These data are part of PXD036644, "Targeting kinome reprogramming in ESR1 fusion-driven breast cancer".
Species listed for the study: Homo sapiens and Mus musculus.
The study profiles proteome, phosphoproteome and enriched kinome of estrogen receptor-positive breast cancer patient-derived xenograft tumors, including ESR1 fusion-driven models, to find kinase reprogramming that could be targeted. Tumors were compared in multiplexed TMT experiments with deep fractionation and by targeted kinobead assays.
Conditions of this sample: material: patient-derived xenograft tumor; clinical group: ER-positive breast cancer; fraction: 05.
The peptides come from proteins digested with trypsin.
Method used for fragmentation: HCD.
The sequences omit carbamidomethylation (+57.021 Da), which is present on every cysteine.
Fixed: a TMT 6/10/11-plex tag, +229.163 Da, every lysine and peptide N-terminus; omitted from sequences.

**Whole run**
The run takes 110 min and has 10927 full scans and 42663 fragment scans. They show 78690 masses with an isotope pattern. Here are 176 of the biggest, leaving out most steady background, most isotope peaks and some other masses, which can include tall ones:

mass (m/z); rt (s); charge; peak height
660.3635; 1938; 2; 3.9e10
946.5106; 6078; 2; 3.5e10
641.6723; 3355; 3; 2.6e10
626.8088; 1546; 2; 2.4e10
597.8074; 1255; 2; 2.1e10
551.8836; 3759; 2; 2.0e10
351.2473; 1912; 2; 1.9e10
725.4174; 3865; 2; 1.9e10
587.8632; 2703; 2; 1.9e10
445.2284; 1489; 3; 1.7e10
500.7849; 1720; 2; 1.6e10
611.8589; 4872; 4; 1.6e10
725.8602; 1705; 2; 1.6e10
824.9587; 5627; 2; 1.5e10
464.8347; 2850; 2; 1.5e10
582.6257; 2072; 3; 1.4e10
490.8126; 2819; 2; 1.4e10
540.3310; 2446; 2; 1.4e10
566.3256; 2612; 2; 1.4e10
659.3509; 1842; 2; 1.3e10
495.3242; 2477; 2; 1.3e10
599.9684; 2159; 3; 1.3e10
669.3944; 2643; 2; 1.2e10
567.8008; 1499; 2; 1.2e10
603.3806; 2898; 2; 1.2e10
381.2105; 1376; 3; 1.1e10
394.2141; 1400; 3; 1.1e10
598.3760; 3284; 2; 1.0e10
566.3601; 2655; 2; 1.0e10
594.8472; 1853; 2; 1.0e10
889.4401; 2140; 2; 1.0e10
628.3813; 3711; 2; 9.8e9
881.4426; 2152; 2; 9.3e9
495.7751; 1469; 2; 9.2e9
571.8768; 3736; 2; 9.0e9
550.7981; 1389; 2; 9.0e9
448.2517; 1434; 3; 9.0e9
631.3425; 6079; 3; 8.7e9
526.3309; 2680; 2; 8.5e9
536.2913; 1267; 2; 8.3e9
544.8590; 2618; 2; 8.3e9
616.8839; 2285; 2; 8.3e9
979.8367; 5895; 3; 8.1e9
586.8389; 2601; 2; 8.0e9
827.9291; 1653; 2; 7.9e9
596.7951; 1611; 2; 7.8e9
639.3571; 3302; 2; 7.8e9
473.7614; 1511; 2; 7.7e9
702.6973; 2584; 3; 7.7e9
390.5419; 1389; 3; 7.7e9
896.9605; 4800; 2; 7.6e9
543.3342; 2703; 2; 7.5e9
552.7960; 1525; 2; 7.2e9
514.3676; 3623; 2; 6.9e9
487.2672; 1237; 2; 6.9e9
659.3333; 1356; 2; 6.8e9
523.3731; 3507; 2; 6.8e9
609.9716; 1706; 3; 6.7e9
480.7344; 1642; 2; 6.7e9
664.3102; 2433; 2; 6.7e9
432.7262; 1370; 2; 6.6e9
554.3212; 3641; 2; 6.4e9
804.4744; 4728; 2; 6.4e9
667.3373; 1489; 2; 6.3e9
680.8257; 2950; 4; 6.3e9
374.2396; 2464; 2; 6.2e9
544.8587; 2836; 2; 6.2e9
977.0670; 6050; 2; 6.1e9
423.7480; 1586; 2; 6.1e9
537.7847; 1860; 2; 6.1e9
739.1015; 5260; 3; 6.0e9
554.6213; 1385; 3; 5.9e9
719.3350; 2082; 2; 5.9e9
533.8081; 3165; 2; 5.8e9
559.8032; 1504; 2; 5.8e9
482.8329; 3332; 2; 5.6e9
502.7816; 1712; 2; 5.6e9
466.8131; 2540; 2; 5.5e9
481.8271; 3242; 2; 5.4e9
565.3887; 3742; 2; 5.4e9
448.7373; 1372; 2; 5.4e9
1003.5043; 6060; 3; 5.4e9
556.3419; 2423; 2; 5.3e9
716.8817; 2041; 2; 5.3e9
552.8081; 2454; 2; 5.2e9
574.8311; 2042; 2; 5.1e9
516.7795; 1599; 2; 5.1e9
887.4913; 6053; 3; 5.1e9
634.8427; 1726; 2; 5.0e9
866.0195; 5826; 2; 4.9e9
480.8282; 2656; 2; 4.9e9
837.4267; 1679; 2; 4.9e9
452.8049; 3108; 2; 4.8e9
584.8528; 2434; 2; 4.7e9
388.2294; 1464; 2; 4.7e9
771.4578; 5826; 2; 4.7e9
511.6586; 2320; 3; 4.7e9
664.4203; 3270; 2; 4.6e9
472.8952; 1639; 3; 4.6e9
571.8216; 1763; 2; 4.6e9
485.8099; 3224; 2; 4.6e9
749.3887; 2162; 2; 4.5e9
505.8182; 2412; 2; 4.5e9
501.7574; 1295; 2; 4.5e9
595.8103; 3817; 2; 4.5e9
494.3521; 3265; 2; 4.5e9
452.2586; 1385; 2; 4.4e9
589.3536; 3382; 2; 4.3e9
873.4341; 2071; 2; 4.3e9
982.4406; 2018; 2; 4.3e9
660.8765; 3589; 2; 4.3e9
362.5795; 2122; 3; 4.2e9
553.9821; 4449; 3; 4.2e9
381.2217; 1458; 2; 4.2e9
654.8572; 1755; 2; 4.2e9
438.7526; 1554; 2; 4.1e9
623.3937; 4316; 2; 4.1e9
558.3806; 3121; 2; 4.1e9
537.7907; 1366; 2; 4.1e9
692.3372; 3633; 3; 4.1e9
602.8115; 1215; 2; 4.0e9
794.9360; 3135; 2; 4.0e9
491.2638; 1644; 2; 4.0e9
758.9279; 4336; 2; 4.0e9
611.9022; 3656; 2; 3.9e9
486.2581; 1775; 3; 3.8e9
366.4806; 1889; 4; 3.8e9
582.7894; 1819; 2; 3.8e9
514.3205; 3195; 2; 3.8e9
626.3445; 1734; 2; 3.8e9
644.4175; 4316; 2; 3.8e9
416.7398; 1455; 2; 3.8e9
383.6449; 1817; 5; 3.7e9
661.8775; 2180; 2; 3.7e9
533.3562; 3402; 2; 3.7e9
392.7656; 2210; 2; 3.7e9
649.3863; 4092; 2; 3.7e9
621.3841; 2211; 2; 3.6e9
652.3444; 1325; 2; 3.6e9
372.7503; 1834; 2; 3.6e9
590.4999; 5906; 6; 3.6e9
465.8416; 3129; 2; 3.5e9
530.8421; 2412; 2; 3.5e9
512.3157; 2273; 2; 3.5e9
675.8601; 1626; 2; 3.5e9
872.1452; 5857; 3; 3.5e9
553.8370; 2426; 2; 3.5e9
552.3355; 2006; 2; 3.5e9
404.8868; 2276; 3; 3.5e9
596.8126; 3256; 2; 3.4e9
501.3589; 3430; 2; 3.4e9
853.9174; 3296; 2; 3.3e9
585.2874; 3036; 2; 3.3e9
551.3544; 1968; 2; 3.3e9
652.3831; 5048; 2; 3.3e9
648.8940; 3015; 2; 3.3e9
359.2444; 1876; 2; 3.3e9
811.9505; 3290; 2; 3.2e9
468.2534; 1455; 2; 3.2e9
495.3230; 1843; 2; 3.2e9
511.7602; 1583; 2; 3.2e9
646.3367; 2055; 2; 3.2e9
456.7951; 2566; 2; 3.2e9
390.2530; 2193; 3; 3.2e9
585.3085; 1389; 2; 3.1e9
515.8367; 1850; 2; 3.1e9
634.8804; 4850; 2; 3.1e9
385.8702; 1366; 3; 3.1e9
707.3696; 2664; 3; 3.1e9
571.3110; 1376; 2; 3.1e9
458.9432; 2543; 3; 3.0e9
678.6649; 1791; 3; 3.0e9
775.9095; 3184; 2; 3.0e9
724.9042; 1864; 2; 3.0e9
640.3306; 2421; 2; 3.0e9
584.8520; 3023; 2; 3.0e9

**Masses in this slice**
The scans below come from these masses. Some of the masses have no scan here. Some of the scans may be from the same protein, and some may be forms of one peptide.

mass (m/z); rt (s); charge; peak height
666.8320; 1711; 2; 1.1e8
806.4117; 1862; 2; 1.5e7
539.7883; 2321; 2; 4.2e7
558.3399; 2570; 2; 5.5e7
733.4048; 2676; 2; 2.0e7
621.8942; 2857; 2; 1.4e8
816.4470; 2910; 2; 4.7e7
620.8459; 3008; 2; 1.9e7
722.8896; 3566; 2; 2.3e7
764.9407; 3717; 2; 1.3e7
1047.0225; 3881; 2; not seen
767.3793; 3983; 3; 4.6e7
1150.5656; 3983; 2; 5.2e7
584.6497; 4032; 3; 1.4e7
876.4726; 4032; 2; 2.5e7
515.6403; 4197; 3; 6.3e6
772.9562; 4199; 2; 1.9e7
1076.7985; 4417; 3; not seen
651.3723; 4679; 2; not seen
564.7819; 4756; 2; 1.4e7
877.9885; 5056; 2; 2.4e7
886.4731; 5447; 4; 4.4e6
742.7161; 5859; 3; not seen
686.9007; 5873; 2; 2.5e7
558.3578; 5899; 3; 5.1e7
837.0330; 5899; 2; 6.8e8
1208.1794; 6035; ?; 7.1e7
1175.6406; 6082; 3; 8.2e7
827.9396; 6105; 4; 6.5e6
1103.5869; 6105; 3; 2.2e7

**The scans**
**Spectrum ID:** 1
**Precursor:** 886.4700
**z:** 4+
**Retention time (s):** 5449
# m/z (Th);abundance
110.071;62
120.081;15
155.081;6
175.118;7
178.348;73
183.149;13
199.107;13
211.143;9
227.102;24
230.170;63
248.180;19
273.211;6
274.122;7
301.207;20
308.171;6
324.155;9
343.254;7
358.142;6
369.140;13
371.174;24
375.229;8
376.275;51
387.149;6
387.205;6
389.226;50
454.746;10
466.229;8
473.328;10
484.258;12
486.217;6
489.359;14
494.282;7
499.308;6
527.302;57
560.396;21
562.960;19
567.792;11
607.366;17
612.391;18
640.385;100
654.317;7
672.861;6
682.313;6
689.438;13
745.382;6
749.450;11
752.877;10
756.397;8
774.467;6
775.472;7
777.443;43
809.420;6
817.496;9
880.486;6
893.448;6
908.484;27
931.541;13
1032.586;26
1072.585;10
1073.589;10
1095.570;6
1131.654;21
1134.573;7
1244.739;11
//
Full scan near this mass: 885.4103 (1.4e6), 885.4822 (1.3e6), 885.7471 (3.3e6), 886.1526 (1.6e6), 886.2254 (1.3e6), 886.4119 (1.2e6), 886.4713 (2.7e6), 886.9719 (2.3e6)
ID: APEIHMPEPLCLIGSTEGHLVTNQEALK (0.99)
From: Guanylate-binding protein 5 (Gbp5, Q8CFB4, Mus musculus)
What each peak is: 640.385 (b4) | 230.170 (whole tag) | 110.071 (immonium H) | 527.302 (b3) | 376.275 (y1) | 389.226 (b5²⁺) | 777.443 (b5) | 908.484 (b6) | 1032.586 (y7) | 371.174 (internal PLC) | 227.102 (internal PE) | 560.396 (y3) | 1131.654 (y8) | 301.207 (b1) | 612.391 (a4) | 489.359 (y2) | 689.438 (y4) | 183.149 (internal PL-CO) | 931.541 (y6) | 199.107 (internal PE-CO) | 484.258 (internal PLCL) | 567.792 (b8²⁺) | 749.450 (a5) | 1244.739 (y9) | 454.746 (b6²⁺) | 752.877 (b11²⁺) | 817.496 (y5) | 324.155 (internal PEP) | 211.143 (internal PL) | 1134.573 (b8) | 274.122 (internal LC) | 499.308 (a3) | 880.486 (a6) | 273.211 (a1) | 672.861 (b10²⁺) | 387.205 (internal LCL) | 809.420 (b12²⁺) | 308.171 (internal GHL) | 358.142 (internal MPE)

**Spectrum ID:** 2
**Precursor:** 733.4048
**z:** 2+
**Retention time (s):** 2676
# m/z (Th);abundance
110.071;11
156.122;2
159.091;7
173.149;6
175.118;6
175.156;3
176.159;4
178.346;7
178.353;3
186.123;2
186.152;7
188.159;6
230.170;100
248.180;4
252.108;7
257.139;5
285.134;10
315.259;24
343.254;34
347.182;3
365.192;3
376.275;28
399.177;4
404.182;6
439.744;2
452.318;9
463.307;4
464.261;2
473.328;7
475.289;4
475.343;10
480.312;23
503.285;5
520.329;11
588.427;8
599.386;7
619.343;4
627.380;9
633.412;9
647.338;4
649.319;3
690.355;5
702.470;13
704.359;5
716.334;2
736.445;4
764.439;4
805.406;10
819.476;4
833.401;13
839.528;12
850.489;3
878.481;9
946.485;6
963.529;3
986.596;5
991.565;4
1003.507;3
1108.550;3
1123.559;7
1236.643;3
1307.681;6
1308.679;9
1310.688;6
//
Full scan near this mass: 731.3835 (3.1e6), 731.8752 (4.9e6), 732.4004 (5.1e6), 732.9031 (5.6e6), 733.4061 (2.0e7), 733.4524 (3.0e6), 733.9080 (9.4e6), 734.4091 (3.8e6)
ID: LCGSGELGSK (0.99)
From: ATP-binding cassette sub-family C member 3 (Abcc3, B2RX12, Mus musculus)
What each peak is: 230.170 (whole tag) | 343.254 (b1) | 376.275 (y1) | 315.259 (a1) | 833.401 (b6) | 520.329 (y3) | 805.406 (a6) | 633.412 (y4) | 1123.559 (y9) | 946.485 (b7) | 503.285 (b2) | 704.359 (b5) | 463.307 (y2) | 819.476 (y6) | 647.338 (b4) | 475.289 (a2) | 619.343 (a4) | 963.529 (y8) | 1003.507 (b8)

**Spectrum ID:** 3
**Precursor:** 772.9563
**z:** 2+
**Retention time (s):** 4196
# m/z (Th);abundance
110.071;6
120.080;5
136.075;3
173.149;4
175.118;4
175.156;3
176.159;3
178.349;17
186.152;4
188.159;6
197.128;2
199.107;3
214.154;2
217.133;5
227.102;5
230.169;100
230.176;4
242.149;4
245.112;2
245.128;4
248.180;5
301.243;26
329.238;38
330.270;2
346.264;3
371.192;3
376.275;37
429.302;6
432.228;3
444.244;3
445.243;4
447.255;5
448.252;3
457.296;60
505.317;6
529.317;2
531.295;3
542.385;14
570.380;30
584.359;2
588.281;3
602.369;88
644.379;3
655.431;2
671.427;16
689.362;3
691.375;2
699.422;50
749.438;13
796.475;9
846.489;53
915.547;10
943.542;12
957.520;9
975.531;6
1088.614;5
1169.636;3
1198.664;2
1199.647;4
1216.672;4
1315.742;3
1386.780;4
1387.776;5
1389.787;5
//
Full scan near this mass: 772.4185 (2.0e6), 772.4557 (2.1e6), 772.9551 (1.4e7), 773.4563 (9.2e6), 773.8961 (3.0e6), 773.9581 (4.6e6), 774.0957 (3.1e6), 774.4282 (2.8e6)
ID: VQLEPFPEK (0.99)
From: Deoxyguanosine kinase, mitochondrial (DGUOK, Q16854)
What each peak is: 230.169 (whole tag) | 602.369 (y3) | 457.296 (b2) | 846.489 (y5) | 699.422 (b4) | 329.238 (b1) | 376.275 (y1) | 570.380 (b3) | 301.243 (a1) | 671.427 (a4) | 542.385 (a3) | 749.438 (y4) | 943.542 (b6) | 915.547 (a6) | 957.520 (y6-H2O) | 796.475 (b5) | 975.531 (y6) | 429.302 (a2) | 505.317 (y2) | 227.102 (internal EP) | 217.133 (internal PF-CO) | 1088.614 (y7) | 120.080 (immonium F) | 242.149 (internal QL) | 245.128 (internal PF) | 1199.647 (y8-NH3) | 1216.672 (y8) | 1169.636 (b8) | 199.107 (internal EP-CO) | 371.192 (internal QLE) | 584.359 (y3-H2O) | 214.154 (internal QL-CO) | 1198.664 (y8-H2O)

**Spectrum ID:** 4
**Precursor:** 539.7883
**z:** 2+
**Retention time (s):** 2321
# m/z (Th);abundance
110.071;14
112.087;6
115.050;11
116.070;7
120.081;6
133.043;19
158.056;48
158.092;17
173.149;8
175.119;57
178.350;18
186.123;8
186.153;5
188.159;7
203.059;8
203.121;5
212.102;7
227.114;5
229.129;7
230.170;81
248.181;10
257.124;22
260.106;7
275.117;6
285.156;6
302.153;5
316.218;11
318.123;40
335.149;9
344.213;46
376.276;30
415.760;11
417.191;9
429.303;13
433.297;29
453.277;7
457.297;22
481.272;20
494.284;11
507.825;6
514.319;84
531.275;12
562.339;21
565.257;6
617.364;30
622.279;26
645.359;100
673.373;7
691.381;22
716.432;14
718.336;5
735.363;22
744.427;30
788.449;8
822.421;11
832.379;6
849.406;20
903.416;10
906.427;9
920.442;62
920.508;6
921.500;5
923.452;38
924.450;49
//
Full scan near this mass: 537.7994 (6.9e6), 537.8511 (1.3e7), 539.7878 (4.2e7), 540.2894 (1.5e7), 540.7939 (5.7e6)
ID: NLGMVCR (0.99)
From: WASH complex subunit 5 (WASHC5, Q12768)
What each peak is: 645.359 (b4) | 514.319 (b3) | 230.170 (whole tag) | 175.119 (y1) | 344.213 (b1) | 318.123 (y2-NH3) | 617.364 (a4) | 744.427 (b5) | 622.279 (y5) | 735.363 (y6) | 457.297 (b2) | 133.043 (immonium C(cam)) | 158.092 (y1-NH3) | 716.432 (a5) | 429.303 (a2) | 531.275 (p-NH3²⁺) | 316.218 (a1) | 417.191 (y3-NH3) | 335.149 (y2) | 260.106 (internal VC) | 565.257 (y4) | 112.087 (immonium R-NH3) | 302.153 (internal LGM) | 718.336 (y6-NH3)

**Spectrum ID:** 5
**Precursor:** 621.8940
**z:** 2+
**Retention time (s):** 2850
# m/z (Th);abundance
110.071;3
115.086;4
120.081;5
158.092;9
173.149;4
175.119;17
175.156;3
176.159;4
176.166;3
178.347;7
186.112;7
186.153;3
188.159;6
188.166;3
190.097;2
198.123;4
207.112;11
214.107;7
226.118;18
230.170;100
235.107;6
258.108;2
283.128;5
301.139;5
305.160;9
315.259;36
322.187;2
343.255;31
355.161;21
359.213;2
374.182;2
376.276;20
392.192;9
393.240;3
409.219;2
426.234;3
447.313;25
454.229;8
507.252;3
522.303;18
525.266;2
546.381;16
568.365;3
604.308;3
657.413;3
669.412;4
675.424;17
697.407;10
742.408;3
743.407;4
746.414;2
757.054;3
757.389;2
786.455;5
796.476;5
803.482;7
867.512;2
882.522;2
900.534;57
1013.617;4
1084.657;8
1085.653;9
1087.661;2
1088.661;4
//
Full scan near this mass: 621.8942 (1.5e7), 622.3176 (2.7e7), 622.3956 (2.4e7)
ID: LPQEVAK (0.99)
From: Deoxynucleoside triphosphate triphosphohydrolase SAMHD1 (Samhd1, Q60710, Mus musculus)
What each peak is: 230.170 (whole tag) | 900.534 (y6) | 315.259 (a1) | 343.255 (b1) | 447.313 (y2) | 355.161 (internal PQE) | 376.276 (y1) | 675.424 (y4) | 546.381 (y3) | 697.407 (b4) | 454.229 (internal PQEV) | 803.482 (y5) | 786.455 (y5-NH3) | 796.476 (b5) | 669.412 (a4) | 393.240 (y5-H2O²⁺) | 568.365 (b3) | 657.413 (y4-H2O) | 882.522 (y6-H2O) | 867.512 (b6) | 525.266 (internal PQEVA)

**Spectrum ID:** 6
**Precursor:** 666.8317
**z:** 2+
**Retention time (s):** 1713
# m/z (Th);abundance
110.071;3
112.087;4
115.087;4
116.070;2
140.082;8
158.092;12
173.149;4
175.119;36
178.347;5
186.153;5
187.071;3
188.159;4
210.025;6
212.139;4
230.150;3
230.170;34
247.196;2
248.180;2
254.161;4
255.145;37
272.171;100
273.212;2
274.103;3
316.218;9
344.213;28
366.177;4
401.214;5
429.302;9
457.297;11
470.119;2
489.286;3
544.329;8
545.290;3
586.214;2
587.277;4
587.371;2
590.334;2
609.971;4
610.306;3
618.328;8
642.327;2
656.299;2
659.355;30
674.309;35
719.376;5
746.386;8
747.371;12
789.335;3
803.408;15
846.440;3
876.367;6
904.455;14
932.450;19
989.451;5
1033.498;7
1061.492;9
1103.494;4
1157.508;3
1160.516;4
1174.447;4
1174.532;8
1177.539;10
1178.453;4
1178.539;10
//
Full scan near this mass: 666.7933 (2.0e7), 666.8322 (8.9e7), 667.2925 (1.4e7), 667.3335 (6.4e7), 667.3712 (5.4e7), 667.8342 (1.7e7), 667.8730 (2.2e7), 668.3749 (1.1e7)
ID: NLSDSGEEPR (0.99)
From: Ran-binding protein 3 (RANBP3, Q9H6Z4)
What each peak is: 272.171 (y2) | 255.145 (y2-NH3) | 175.119 (y1) | 674.309 (y6) | 230.170 (whole tag) | 659.355 (b4) | 344.213 (b1) | 932.450 (b7) | 803.408 (b6) | 904.455 (a7) | 158.092 (y1-NH3) | 457.297 (b2) | 429.302 (a2) | 316.218 (a1) | 1061.492 (b8) | 746.386 (b5) | 544.329 (b3) | 1033.498 (a8) | 876.367 (y8) | 401.214 (y3) | 989.451 (y9) | 112.087 (immonium R-NH3) | 254.161 (y2-H2O) | 587.277 (y5) | 274.103 (internal SGE) | 187.071 (internal GE) | 789.335 (y7) | 642.327 (b4-NH3) | 656.299 (y6-H2O)

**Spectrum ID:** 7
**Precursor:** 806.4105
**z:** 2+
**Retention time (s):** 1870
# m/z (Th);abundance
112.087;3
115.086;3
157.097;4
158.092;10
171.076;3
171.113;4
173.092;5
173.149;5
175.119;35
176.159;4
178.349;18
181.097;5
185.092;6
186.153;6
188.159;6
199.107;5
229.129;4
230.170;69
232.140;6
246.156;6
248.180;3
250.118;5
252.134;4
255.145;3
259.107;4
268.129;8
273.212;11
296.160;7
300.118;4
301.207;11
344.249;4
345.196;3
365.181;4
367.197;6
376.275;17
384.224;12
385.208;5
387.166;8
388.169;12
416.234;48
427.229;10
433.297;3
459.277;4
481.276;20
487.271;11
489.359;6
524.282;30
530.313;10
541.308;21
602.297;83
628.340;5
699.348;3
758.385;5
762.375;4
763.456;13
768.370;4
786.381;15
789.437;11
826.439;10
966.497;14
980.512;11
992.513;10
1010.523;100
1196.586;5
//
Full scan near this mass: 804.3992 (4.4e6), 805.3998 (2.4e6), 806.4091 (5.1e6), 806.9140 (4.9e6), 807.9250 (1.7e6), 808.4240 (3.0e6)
ID: ADADPSPTSPPTAR (0.99)
From: Uridine-cytidine kinase-like 1 (UCKL1, Q9NWZ5)
What each peak is: 1010.523 (y10) | 602.297 (b4) | 230.170 (whole tag) | 416.234 (b2) | 175.119 (y1) | 524.282 (y5-NH3) | 541.308 (y5) | 786.381 (b6) | 301.207 (b1) | 273.212 (a1) | 487.271 (b3) | 992.513 (y10-H2O) | 427.229 (y4-NH3) | 826.439 (y8) | 158.092 (y1-NH3) | 296.160 (internal PPT) | 246.156 (y2) | 367.197 (internal PPTA) | 185.092 (internal PS) | 181.097 (internal PT-H2O) | 758.385 (a6) | 628.340 (y6) | 199.107 (internal PT) | 1196.586 (y12) | 173.092 (internal TA) | 768.370 (b6-H2O) | 300.118 (internal DPS) | 459.277 (a3) | 229.129 (y2-NH3) | 157.097 (internal PS-CO) | 171.113 (internal PT-CO) | 112.087 (immonium R-NH3) | 699.348 (b5)

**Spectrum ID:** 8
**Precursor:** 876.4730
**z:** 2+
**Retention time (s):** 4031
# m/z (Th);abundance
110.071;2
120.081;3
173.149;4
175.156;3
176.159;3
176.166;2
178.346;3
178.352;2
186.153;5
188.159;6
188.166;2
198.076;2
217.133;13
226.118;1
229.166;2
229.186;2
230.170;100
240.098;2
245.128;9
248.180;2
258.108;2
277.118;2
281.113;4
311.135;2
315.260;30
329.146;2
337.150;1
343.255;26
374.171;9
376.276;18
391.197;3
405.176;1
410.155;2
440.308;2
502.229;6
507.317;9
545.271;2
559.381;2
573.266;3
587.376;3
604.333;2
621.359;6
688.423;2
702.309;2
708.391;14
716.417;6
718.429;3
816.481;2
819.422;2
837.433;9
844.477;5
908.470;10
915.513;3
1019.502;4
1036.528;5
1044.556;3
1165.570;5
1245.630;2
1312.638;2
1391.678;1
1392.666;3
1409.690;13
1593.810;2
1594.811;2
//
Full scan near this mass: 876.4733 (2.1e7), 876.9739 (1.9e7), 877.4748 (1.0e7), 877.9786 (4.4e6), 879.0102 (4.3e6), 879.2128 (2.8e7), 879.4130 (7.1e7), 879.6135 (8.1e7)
ID: LPFEQAESNMK (0.99)
From: Vacuolar protein sorting-associated protein 11 homolog (Vps11, Q91W86, Mus musculus)
What each peak is: 230.170 (whole tag) | 315.260 (a1) | 343.255 (b1) | 376.276 (y1) | 708.391 (y4) | 1409.690 (y10) | 217.133 (internal PF-CO) | 908.470 (y6) | 374.171 (internal PFE) | 507.317 (y2) | 837.433 (y5) | 245.128 (internal PF) | 621.359 (y3) | 502.229 (internal PFEQ) | 716.417 (b4) | 1036.528 (y7) | 844.477 (b5) | 1165.570 (y8) | 1019.502 (y7-NH3) | 587.376 (b3) | 573.266 (internal PFEQA) | 1044.556 (b7) | 1392.666 (y10-NH3) | 120.081 (immonium F) | 915.513 (b6) | 688.423 (a4) | 559.381 (a3) | 702.309 (internal PFEQAE) | 1245.630 (b9) | 1312.638 (y9) | 311.135 (internal EQA-H2O) | 240.098 (internal EQ-H2O) | 440.308 (b2) | 819.422 (y5-H2O) | 258.108 (internal EQ) | 277.118 (internal FE) | 816.481 (a5) | 329.146 (internal EQA) | 604.333 (y3-NH3) | 1391.678 (y10-H2O) | 405.176 (internal FEQ)

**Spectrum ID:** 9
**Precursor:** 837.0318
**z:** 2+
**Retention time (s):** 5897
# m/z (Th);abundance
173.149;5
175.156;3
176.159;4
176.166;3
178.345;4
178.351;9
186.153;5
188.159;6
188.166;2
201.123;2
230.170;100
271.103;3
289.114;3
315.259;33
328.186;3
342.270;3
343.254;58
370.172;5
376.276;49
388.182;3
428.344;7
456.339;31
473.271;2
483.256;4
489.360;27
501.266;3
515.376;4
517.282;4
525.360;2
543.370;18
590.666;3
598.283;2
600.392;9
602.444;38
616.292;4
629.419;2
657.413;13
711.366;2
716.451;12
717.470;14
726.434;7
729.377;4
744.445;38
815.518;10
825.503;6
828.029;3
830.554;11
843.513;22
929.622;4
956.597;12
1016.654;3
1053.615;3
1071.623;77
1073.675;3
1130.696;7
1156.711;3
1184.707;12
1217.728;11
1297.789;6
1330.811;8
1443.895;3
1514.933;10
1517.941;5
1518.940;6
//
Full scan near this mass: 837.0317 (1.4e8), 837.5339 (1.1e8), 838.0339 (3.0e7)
ID: LLSGGSVLDIIK (0.99)
From: Serine/threonine-protein kinase OSR1 (Oxsr1, Q6P9R2, Mus musculus)
What each peak is: 230.170 (whole tag) | 1071.623 (b9) | 343.254 (b1) | 376.276 (y1) | 744.445 (b6) | 602.444 (y3) | 315.259 (a1) | 456.339 (b2) | 489.360 (y2) | 843.513 (b7) | 543.370 (b3) | 717.470 (y4) | 657.413 (b5) | 716.451 (a6) | 1184.707 (b10) | 956.597 (b8) | 1217.728 (y10) | 830.554 (y5) | 815.518 (a7) | 600.392 (b4) | 1330.811 (y11) | 726.434 (b6-H2O) | 1130.696 (y9) | 428.344 (a2) | 825.503 (b7-H2O) | 1297.789 (b11) | 515.376 (a3) | 929.622 (y6) | 1053.615 (b9-H2O) | 1073.675 (y8) | 289.114 (internal SGGS) | 328.186 (internal VLD) | 1016.654 (y7) | 828.029 (p-H2O²⁺) | 1156.711 (a10) | 201.123 (internal LS) | 629.419 (a5) | 525.360 (b3-H2O)

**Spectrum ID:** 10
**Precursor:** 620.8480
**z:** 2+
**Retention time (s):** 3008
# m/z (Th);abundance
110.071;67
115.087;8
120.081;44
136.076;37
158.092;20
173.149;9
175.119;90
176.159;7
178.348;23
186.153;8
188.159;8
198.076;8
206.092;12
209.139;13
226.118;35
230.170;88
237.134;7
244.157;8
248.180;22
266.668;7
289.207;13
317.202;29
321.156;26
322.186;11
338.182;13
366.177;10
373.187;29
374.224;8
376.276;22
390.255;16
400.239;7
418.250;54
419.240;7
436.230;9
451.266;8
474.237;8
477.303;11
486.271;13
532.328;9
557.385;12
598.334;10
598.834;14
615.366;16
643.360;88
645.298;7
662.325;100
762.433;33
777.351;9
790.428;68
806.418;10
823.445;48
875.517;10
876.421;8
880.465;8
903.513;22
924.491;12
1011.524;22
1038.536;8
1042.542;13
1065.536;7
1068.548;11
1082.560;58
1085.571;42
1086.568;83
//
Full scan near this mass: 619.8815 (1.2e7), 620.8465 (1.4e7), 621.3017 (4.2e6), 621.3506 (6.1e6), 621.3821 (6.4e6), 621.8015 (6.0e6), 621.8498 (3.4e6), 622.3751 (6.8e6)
ID: STPQFLYR (0.99)
From: Derlin-1 (DERL1, Q9BUN8)
What each peak is: 175.119 (y1) | 230.170 (whole tag) | 643.360 (b4) | 790.428 (b5) | 418.250 (b2) | 823.445 (y6) | 120.081 (immonium F) | 136.076 (immonium Y) | 762.433 (a5) | 317.202 (b1) | 373.187 (internal PQF) | 321.156 (y2-NH3) | 903.513 (b6) | 158.092 (y1-NH3) | 615.366 (a4) | 390.255 (a2) | 289.207 (a1) | 486.271 (internal PQFL) | 338.182 (y2) | 924.491 (y7) | 806.418 (y6-NH3) | 875.517 (a6) | 598.334 (y4) | 451.266 (y3) | 474.237 (internal TPQF) | 400.239 (b2-H2O)

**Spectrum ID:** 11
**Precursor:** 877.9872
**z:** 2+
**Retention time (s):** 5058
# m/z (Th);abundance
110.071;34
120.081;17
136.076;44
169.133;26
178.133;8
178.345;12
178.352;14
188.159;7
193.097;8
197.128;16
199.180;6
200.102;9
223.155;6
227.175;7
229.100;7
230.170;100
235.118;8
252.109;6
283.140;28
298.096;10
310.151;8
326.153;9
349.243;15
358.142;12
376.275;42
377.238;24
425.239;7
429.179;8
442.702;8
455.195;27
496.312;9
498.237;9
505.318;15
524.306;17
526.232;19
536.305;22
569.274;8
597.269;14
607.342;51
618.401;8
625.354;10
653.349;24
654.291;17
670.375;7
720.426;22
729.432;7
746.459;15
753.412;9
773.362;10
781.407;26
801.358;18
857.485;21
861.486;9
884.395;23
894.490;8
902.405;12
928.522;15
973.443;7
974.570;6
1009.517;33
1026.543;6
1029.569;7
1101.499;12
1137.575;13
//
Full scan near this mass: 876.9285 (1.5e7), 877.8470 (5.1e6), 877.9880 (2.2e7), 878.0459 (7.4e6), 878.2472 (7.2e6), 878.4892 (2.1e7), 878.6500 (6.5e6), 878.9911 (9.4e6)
ID: FFEQLDQIEK (0.99)
From: Transcription initiation factor TFIID subunit 4 (TAF4, O00268)
What each peak is: 230.170 (whole tag) | 376.275 (y1) | 1009.517 (b6) | 781.407 (b4) | 653.349 (b3) | 377.238 (b1) | 120.081 (immonium F) | 524.306 (b2) | 349.243 (a1) | 746.459 (y4) | 505.318 (y2) | 1137.575 (b7) | 625.354 (a3) | 753.412 (a4) | 861.486 (y5) | 496.312 (a2) | 894.490 (b5) | 618.401 (y3) | 729.432 (y4-NH3) | 974.570 (y6)

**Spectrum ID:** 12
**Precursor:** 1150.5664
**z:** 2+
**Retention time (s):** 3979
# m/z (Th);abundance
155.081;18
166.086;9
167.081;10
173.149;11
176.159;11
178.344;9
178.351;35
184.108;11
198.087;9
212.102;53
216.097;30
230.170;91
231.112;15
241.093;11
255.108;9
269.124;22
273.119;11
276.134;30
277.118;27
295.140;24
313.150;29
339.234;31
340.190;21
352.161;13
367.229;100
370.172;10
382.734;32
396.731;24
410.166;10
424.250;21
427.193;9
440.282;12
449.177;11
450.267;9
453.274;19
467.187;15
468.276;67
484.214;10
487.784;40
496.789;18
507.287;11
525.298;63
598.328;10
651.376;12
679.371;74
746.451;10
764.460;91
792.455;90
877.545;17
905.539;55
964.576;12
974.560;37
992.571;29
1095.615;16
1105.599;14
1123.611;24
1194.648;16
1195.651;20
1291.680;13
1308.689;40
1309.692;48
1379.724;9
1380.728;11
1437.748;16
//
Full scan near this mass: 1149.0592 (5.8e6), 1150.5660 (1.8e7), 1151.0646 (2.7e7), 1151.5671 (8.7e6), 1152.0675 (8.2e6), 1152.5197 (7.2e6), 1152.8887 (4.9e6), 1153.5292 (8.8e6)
ID: HTGPGILSMANAGPNTNGSQF (0.99)
From: Peptidyl-prolyl cis-trans isomerase A (PPIA, P62937)
What each peak is: 367.229 (b1) | 230.170 (whole tag) | 764.460 (a6) | 792.455 (b6) | 679.371 (b5) | 468.276 (b2) | 525.298 (b3) | 905.539 (b7) | 212.102 (internal PN) | 1309.692 (b11 13C) | 1308.689 (b11) | 974.560 (b8-H2O) | 339.234 (a1) | 216.097 (internal NT) | 276.134 (y2-H2O) | 992.571 (b8) | 313.150 (internal PNT) | 277.118 (y2-NH3) | 295.140 (internal PNT-H2O) | 1123.611 (b9) | 269.124 (internal GPN) | 1195.651 (b10 13C) | 155.081 (internal GP) | 877.545 (a7) | 1095.615 (a9) | 1194.648 (b10) | 1105.599 (b9-H2O) | 651.376 (a5) | 964.576 (a8) | 440.282 (a2) | 507.287 (b3-H2O) | 184.108 (internal PN-CO) | 1380.728 (b12 13C) | 273.119 (internal TNG) | 484.214 (internal PNTNG) | 370.172 (internal GPNT) | 255.108 (internal TNG-H2O) | 1379.724 (b12) | 427.193 (internal PNTN) | 198.087 (internal NT-H2O) | 450.267 (b2-H2O) | 166.086 (y1)

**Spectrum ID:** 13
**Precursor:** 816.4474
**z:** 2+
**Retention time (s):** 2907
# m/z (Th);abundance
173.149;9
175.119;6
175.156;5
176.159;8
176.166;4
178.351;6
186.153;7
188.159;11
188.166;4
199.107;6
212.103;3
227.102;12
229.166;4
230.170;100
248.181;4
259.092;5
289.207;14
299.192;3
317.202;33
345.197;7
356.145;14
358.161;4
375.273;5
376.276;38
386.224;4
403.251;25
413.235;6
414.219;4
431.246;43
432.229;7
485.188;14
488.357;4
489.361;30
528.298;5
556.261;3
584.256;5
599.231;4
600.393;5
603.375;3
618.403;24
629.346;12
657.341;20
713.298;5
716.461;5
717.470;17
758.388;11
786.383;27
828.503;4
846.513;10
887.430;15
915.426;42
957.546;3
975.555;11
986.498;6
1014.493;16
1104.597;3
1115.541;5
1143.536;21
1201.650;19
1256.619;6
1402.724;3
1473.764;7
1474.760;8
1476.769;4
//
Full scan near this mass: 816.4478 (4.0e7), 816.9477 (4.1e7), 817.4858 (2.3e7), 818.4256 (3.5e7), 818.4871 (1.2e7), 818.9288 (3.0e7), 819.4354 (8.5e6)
ID: SNPEEEVELK (0.99)
From: BAG family molecular chaperone regulator 1 (Bag1, Q60739, Mus musculus)
What each peak is: 230.170 (whole tag) | 431.246 (b2) | 915.426 (b6) | 376.276 (y1) | 317.202 (b1) | 489.361 (y2) | 786.383 (b5) | 403.251 (a2) | 618.403 (y3) | 1143.536 (b8) | 657.341 (b4) | 1201.650 (y8) | 717.470 (y4) | 1014.493 (b7) | 887.430 (a6) | 485.188 (internal PEEE) | 289.207 (a1) | 356.145 (internal PEE) | 629.346 (a4) | 227.102 (internal PE) | 758.388 (a5) | 975.555 (y6) | 846.513 (y5) | 413.235 (b2-H2O) | 986.498 (a7) | 199.107 (internal PE-CO) | 1256.619 (b9) | 713.298 (internal PEEEVE) | 259.092 (internal EE) | 528.298 (b3) | 1115.541 (a8) | 584.256 (internal PEEEV) | 600.393 (y3-H2O) | 828.503 (y5-H2O) | 414.219 (b2-NH3) | 358.161 (internal EEV) | 1104.597 (y7) | 957.546 (y6-H2O) | 212.103 (internal NP)

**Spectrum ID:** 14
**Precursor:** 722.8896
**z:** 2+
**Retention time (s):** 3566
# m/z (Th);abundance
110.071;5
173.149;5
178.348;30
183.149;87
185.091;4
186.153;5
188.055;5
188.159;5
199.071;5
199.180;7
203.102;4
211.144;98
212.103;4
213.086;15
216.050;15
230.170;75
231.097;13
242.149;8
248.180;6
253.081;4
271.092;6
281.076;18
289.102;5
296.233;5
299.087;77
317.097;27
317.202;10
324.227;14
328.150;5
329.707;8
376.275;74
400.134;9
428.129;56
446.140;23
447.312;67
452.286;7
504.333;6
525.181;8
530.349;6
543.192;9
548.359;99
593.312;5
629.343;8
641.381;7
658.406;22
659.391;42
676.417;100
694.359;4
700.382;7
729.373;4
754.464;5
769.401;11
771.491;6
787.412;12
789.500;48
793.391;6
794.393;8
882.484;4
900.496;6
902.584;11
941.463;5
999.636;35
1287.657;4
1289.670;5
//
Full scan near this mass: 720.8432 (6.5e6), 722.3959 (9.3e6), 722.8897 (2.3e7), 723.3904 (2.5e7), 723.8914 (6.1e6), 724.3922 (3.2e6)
ID: SFEM(ox)TVEK (0.90)
From: Gametogenetin-binding protein 2 (GGNBP2, Q9H3C7)
What each peak is: 230.170 (whole tag) | 376.275 (y1) | 317.202 (b1) | 593.312 (b3)

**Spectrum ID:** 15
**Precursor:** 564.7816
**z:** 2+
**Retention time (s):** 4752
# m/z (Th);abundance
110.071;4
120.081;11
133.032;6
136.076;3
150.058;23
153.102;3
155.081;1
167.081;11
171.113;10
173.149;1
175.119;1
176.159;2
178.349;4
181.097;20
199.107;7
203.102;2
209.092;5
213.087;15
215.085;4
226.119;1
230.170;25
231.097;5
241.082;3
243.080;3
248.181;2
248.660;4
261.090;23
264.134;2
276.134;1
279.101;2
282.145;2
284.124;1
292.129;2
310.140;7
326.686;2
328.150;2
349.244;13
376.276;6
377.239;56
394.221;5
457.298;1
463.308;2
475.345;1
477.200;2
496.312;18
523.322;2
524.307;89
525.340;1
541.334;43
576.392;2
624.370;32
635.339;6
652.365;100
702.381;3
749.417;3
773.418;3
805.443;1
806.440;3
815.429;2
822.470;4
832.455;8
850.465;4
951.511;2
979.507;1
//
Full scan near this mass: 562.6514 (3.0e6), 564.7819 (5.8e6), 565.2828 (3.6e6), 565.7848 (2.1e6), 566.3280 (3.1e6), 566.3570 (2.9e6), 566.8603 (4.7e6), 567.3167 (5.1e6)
ID: FFQPTEM (0.98)
From: AP-2 complex subunit alpha-1 (AP2A1, O95782) (or a close relative)
What each peak is: 652.365 (b3) | 524.307 (b2) | 377.239 (b1) | 624.370 (a3) | 230.170 (whole tag) | 261.090 (y2-H2O) | 150.058 (y1) | 181.097 (internal PT-H2O) | 496.312 (a2) | 213.087 (internal TE-H2O) | 349.244 (a1) | 120.081 (immonium F) | 171.113 (internal PT-CO) | 832.455 (b5-H2O) | 199.107 (internal PT) | 310.140 (internal PTE-H2O) | 635.339 (b3-NH3) | 231.097 (internal TE) | 822.470 (a5) | 850.465 (b5) | 749.417 (b4) | 328.150 (internal PTE) | 951.511 (a6) | 477.200 (y4) | 203.102 (internal TE-CO) | 279.101 (y2) | 979.507 (b6) | 276.134 (internal FQ) | 226.119 (internal QP)

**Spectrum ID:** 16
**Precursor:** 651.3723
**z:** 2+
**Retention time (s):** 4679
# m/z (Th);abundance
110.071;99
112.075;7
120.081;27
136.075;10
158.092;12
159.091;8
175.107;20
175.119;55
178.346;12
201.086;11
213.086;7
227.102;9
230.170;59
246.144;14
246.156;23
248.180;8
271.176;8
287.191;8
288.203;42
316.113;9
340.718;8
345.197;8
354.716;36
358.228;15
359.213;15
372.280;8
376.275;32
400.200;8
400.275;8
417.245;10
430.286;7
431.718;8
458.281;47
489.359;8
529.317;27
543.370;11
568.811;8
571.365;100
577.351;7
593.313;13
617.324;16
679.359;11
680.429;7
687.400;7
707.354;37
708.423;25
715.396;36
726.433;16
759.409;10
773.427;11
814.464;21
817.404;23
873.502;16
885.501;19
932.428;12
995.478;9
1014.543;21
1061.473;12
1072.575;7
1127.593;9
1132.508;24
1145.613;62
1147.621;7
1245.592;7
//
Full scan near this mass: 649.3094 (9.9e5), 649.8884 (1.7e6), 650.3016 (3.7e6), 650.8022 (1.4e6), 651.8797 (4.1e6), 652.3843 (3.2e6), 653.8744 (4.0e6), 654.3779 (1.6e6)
ID: GLEWVAEIR (0.99)
From: Ig heavy chain V-III region A4 (P01796, Mus musculus)
What each peak is: 230.170 (whole tag) | 175.119 (y1) | 288.203 (y2) | 715.396 (b4) | 529.317 (b3) | 1014.543 (b7) | 814.464 (b5) | 885.501 (b6) | 158.092 (y1-NH3) | 773.427 (y6) | 417.245 (y3) | 287.191 (b1) | 159.091 (immonium W) | 271.176 (y2-NH3) | 372.280 (a2) | 400.275 (b2) | 687.400 (a4)
Probably mixed in: EVIHLAEDAEAELER (3+), giving 458.281 (b2) | 571.365 (b3) | 617.324 (y5) | 708.423 (b4) | 817.404 (y7) | 932.428 (y8) | 1061.473 (y9) | 1132.508 (y10) | 1245.592 (y11)

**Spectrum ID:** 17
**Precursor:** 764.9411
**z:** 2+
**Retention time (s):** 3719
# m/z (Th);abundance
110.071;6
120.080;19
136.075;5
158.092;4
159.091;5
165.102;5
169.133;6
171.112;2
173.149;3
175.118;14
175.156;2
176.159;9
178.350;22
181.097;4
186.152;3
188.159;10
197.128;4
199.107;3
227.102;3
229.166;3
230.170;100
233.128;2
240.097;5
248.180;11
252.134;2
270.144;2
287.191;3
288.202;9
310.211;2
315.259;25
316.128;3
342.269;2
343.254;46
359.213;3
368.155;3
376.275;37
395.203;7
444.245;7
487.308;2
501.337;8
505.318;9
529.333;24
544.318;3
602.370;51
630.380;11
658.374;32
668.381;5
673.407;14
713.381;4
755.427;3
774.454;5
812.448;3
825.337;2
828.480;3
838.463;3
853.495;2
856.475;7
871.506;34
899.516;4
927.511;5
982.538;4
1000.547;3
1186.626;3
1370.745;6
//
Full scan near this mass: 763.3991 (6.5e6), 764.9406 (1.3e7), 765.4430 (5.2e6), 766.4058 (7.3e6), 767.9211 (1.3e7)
ID: LWEPTAPEK (0.99)
From: Testis-expressed protein 264 (TEX264, Q9Y6I9)
What each peak is: 230.170 (whole tag) | 602.370 (y3) | 343.254 (b1) | 376.275 (y1) | 871.506 (y6) | 658.374 (b3) | 315.259 (a1) | 529.333 (b2) | 673.407 (y4) | 630.380 (a3) | 505.318 (y2) | 501.337 (a2) | 856.475 (b5) | 927.511 (b6) | 159.091 (immonium W) | 774.454 (y5) | 899.516 (a6) | 181.097 (internal PT-H2O) | 982.538 (y7-H2O) | 755.427 (b4) | 227.102 (internal EP) | 828.480 (a5) | 199.107 (internal PT) | 1186.626 (y8) | 316.128 (internal WE) | 838.463 (b5-H2O) | 1000.547 (y7) | 252.134 (internal PTA-H2O) | 853.495 (y6-H2O) | 171.112 (internal PT-CO) | 487.308 (y2-H2O) | 270.144 (internal PTA)

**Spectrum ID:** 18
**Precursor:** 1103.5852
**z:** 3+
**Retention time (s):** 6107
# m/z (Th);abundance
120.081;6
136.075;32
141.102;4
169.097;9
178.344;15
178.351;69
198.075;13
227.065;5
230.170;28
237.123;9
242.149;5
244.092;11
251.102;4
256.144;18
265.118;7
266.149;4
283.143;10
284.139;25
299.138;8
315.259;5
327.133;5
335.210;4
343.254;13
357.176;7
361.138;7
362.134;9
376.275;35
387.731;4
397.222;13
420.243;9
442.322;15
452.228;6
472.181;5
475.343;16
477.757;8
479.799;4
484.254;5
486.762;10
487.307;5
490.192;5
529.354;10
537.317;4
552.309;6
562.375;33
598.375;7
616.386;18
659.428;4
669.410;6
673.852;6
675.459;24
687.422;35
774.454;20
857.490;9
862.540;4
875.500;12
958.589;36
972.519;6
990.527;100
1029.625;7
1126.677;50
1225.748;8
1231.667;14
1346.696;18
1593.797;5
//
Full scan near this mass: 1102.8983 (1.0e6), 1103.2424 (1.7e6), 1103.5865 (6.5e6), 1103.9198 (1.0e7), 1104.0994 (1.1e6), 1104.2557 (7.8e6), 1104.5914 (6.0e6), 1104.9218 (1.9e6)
ID: IVSSASTDLQDYTYYFVPAPWLSVK (0.99)
From: AP-2 complex subunit alpha-1 (AP2A1, O95782)
What each peak is: 990.527 (b8) | 1126.677 (y8) | 958.589 (y6) | 376.275 (y1) | 687.422 (b5) | 562.375 (y3) | 136.075 (immonium Y) | 230.170 (whole tag) | 284.139 (internal PW) | 675.459 (y4) | 774.454 (b6) | 1346.696 (b11) | 616.386 (b4) | 256.144 (internal PW-CO) | 475.343 (y2) | 442.322 (b2) | 1231.667 (b10) | 397.222 (internal PWL) | 343.254 (b1) | 875.500 (b7) | 244.092 (internal QD) | 529.354 (b3) | 237.123 (internal YT-CO) | 857.490 (b7-H2O) | 169.097 (internal PA) | 299.138 (internal YY-CO) | 1225.748 (y9) | 598.375 (b4-H2O) | 357.176 (internal DLQ) | 1029.625 (y7) | 265.118 (internal YT) | 120.081 (immonium F) | 452.228 (internal PAPW) | 972.519 (b8-H2O) | 669.410 (b5-H2O) | 327.133 (internal YY) | 315.259 (a1) | 242.149 (internal LQ) | 484.254 (internal PWLS) | 659.428 (a5) | 479.799 (y6²⁺) | 266.149 (internal PAP) | 141.102 (internal PA-CO)

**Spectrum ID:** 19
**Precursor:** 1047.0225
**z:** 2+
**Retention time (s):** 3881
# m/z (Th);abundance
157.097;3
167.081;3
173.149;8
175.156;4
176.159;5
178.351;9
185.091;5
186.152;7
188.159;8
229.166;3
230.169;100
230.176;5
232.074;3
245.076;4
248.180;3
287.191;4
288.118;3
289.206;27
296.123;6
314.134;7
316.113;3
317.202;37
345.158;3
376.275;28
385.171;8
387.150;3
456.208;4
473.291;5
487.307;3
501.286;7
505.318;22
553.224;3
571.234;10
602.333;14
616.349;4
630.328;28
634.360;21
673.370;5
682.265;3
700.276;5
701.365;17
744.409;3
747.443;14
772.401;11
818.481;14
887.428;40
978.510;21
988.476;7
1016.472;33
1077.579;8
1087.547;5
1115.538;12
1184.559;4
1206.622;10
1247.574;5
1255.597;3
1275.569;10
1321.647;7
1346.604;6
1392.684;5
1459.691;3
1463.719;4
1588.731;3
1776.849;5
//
ID: SPSEAADEVCALEEK (0.99)
From: Ran-binding protein 3 (RANBP3, Q9H6Z4)
What each peak is: 230.169 (whole tag) | 887.428 (b7) | 317.202 (b1) | 1016.472 (b8) | 376.275 (y1) | 630.328 (b4) | 289.206 (a1) | 505.318 (y2) | 978.510 (y6) | 634.360 (y3) | 701.365 (b5) | 818.481 (y5) | 747.443 (y4) | 602.333 (a4) | 1115.538 (b9) | 772.401 (b6) | 1275.569 (b10) | 1206.622 (y8) | 571.234 (internal PSEAAD) | 385.171 (internal PSEA) | 1077.579 (y7) | 1321.647 (y9) | 314.134 (internal PSE) | 988.476 (a8) | 501.286 (b3) | 296.123 (internal PSE-H2O) | 1346.604 (b11) | 185.091 (internal PS) | 473.291 (a3) | 1776.849 (y14) | 673.370 (a5) | 1247.574 (a10) | 1392.684 (y10) | 1087.547 (a9) | 245.076 (internal DE) | 616.349 (y3-H2O) | 1463.719 (y11) | 456.208 (internal PSEAA) | 167.081 (internal PS-H2O) | 744.409 (a6) | 288.118 (internal SEA) | 487.307 (y2-H2O) | 345.158 (internal CAL) | 387.150 (internal EAAD) | 1588.731 (b13) | 232.074 (internal CA) | 316.113 (internal ADE) | 157.097 (internal PS-CO) | 1459.691 (b12)

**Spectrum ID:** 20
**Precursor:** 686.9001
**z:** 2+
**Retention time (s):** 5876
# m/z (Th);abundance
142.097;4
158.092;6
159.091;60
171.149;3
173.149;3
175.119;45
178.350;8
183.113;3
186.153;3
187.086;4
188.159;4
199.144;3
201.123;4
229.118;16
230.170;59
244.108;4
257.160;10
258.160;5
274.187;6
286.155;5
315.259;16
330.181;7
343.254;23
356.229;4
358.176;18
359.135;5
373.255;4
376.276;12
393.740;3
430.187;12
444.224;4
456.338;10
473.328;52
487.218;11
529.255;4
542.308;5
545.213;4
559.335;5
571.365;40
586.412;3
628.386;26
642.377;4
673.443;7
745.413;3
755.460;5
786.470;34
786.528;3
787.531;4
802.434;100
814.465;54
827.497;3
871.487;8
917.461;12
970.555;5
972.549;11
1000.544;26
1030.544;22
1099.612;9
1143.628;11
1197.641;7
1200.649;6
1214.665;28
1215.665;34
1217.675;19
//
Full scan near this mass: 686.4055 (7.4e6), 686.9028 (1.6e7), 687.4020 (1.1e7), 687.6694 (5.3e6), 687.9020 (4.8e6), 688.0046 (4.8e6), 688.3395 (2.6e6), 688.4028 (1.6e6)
ID: LLDGWWVVR (0.99)
From: Neutrophil cytosol factor 1 (Ncf1, Q09014, Mus musculus)
What each peak is: 802.434 (y6) | 159.091 (immonium W) | 230.170 (whole tag) | 814.465 (b5) | 175.119 (y1) | 571.365 (b3) | 786.470 (a5) | 1000.544 (b6) | 628.386 (b4) | 343.254 (b1) | 1030.544 (y8) | 315.259 (a1) | 229.118 (internal LD) | 917.461 (y7) | 430.187 (internal GWW) | 972.549 (a6) | 257.160 (y2-NH3) | 456.338 (b2) | 1099.612 (b7) | 274.187 (y2) | 158.092 (y1-NH3) | 359.135 (internal DGW) | 286.155 (internal WV) | 258.160 (internal WV-CO) | 542.308 (y4-NH3) | 559.335 (y4) | 356.229 (y3-NH3) | 545.213 (internal DGWW) | 244.108 (internal GW) | 373.255 (y3) | 529.255 (internal GWWV) | 201.123 (internal LD-CO) | 745.413 (y5) | 171.149 (internal VV-CO) | 199.144 (internal VV)

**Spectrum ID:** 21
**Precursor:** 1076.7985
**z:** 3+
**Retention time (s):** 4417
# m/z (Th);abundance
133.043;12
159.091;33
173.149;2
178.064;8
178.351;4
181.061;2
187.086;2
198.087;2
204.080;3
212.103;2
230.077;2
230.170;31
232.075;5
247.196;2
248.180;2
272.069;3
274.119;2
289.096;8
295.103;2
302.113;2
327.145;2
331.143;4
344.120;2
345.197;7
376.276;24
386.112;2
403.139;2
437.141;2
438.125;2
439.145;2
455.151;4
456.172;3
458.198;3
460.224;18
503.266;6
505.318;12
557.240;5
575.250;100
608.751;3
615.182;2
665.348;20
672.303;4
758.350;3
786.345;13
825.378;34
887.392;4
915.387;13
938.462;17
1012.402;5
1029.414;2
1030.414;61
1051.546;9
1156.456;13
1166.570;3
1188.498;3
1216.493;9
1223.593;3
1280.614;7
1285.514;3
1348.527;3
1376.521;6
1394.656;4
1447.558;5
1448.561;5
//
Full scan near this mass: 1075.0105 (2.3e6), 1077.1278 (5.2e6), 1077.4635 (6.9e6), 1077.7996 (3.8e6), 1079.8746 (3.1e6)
ID: DDDPNEDWCAVCQNGGDLLCCEK (0.99)
From: E3 ubiquitin-protein ligase TRIM33 (TRIM33, Q9UPN9)
What each peak is: 575.250 (b3) | 1030.414 (b7) | 825.378 (y4) | 159.091 (immonium W) | 230.170 (whole tag) | 376.276 (y1) | 665.348 (y3) | 460.224 (b2) | 938.462 (y5) | 915.387 (b6) | 786.345 (b5) | 133.043 (immonium C(cam)) | 505.318 (y2) | 1051.546 (y6) | 1216.493 (b8) | 289.096 (internal CQ) | 1280.614 (y9) | 345.197 (b1) | 1376.521 (b9) | 557.240 (b3-H2O) | 1448.561 (b10 13C) | 232.075 (internal CA) | 1447.558 (b10) | 1012.402 (b7-H2O) | 672.303 (b4) | 331.143 (internal CAV) | 887.392 (a6) | 1394.656 (y10) | 1166.570 (y7) | 204.080 (internal CA-CO) | 1188.498 (a8) | 758.350 (a5) | 1223.593 (y8) | 1348.527 (a9) | 456.172 (internal DPNE) | 344.120 (internal NGGD) | 212.103 (internal PN) | 230.077 (internal GGD) | 274.119 (internal LC) | 403.139 (internal CQN) | 302.113 (internal DW)

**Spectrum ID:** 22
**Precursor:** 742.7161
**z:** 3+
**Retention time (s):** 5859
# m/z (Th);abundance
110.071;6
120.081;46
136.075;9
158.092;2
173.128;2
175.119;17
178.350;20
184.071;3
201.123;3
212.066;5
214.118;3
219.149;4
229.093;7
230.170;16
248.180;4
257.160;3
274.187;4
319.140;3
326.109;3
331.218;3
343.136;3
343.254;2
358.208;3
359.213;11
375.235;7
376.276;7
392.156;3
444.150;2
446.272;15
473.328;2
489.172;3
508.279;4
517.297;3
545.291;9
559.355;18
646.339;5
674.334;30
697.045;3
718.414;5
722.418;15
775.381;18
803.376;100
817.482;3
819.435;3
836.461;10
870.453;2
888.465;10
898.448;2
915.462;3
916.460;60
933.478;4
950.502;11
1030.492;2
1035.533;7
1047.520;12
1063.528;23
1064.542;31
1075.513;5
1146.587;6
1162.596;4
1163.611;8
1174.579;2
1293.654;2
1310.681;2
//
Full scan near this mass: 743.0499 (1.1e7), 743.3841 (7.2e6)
ID: EWEELFVNNNYLATVR (0.99)
From: TBC1 domain family member 5 (Tbc1d5, Q80XQ2, Mus musculus)
What each peak is: 803.376 (b4) | 916.460 (b5) | 120.081 (immonium F) | 1064.542 (y9) | 674.334 (b3) | 1063.528 (b6) | 559.355 (y5) | 775.381 (a4) | 175.119 (y1) | 230.170 (whole tag) | 722.418 (y6) | 446.272 (y4) | 1047.520 (y9-NH3) | 950.502 (y8) | 359.213 (b1) | 888.465 (a5) | 836.461 (y7) | 136.075 (immonium Y) | 545.291 (b2) | 1163.611 (y10) | 1035.533 (a6) | 375.235 (y3) | 229.093 (internal NN) | 1146.587 (y10-NH3) | 646.339 (a3) | 933.478 (y8-NH3) | 1162.596 (b7) | 274.187 (y2) | 343.136 (internal NNN) | 201.123 (internal TV) | 331.218 (a1) | 257.160 (y2-NH3) | 392.156 (internal NNY) | 358.208 (y3-NH3) | 214.118 (internal VN) | 819.435 (y7-NH3) | 517.297 (a2) | 1293.654 (y11-NH3) | 1310.681 (y11) | 158.092 (y1-NH3) | 173.128 (internal TV-CO) | 898.448 (b5-H2O)

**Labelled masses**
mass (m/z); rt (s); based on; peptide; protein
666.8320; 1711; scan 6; NLSDSGEEPR; RANBP3
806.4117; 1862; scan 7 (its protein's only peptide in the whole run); ADADPSPTSPPTAR; UCKL1 (rests on one peptide)
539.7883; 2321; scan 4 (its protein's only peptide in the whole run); NLGMVCR; WASHC5 (rests on one peptide)
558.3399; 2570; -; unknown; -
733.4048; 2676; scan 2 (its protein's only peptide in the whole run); LCGSGELGSK; Abcc3 (rests on one peptide)
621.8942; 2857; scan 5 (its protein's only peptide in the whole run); LPQEVAK; Samhd1 (rests on one peptide)
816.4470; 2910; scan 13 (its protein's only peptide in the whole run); SNPEEEVELK; Bag1 (rests on one peptide)
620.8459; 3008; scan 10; STPQFLYR; DERL1
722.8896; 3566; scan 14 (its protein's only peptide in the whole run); SFEM(ox)TVEK; GGNBP2 (rests on one peptide)
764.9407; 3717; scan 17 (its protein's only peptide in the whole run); LWEPTAPEK; TEX264 (rests on one peptide)
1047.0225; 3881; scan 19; SPSEAADEVCALEEK; RANBP3
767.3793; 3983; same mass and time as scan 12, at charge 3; HTGPGILSMANAGPNTNGSQF; PPIA
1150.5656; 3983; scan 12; HTGPGILSMANAGPNTNGSQF; PPIA
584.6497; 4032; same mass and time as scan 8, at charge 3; LPFEQAESNMK; Vps11
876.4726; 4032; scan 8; LPFEQAESNMK; Vps11
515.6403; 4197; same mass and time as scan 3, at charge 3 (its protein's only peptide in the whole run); VQLEPFPEK; DGUOK (rests on one peptide)
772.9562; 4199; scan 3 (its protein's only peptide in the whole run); VQLEPFPEK; DGUOK (rests on one peptide)
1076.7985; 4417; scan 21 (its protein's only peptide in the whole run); DDDPNEDWCAVCQNGGDLLCCEK; TRIM33 (rests on one peptide)
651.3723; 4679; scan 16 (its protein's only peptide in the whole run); GLEWVAEIR; Ig heavy chain V-III region A4 (P01796) (rests on one peptide)
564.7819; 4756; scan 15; FFQPTEM; AP2A1 (or a close relative)
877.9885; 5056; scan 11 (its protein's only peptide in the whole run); FFEQLDQIEK; TAF4 (rests on one peptide)
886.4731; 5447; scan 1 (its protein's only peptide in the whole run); APEIHMPEPLCLIGSTEGHLVTNQEALK; Gbp5 (rests on one peptide)
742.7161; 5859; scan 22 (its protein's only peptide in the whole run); EWEELFVNNNYLATVR; Tbc1d5 (rests on one peptide)
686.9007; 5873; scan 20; LLDGWWVVR; Ncf1
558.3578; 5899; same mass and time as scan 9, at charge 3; LLSGGSVLDIIK; Oxsr1
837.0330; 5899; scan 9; LLSGGSVLDIIK; Oxsr1
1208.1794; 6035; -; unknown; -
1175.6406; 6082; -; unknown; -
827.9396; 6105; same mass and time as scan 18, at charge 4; IVSSASTDLQDYTYYFVPAPWLSVK; AP2A1
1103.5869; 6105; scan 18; IVSSASTDLQDYTYYFVPAPWLSVK; AP2A1

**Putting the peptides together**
- Scans 6 and 19: 2 peptides of Ran-binding protein 3 (RANBP3, Q9H6Z4). These scans cover residues 33-42 and 219-233 of its 567 residues.
- Scans 15 and 18: 2 peptides of AP-2 complex subunit alpha-1 (AP2A1, O95782). These scans cover residues 236-260 and 864-870 of its 977 residues. 1 of the peptides could also come from a close relative.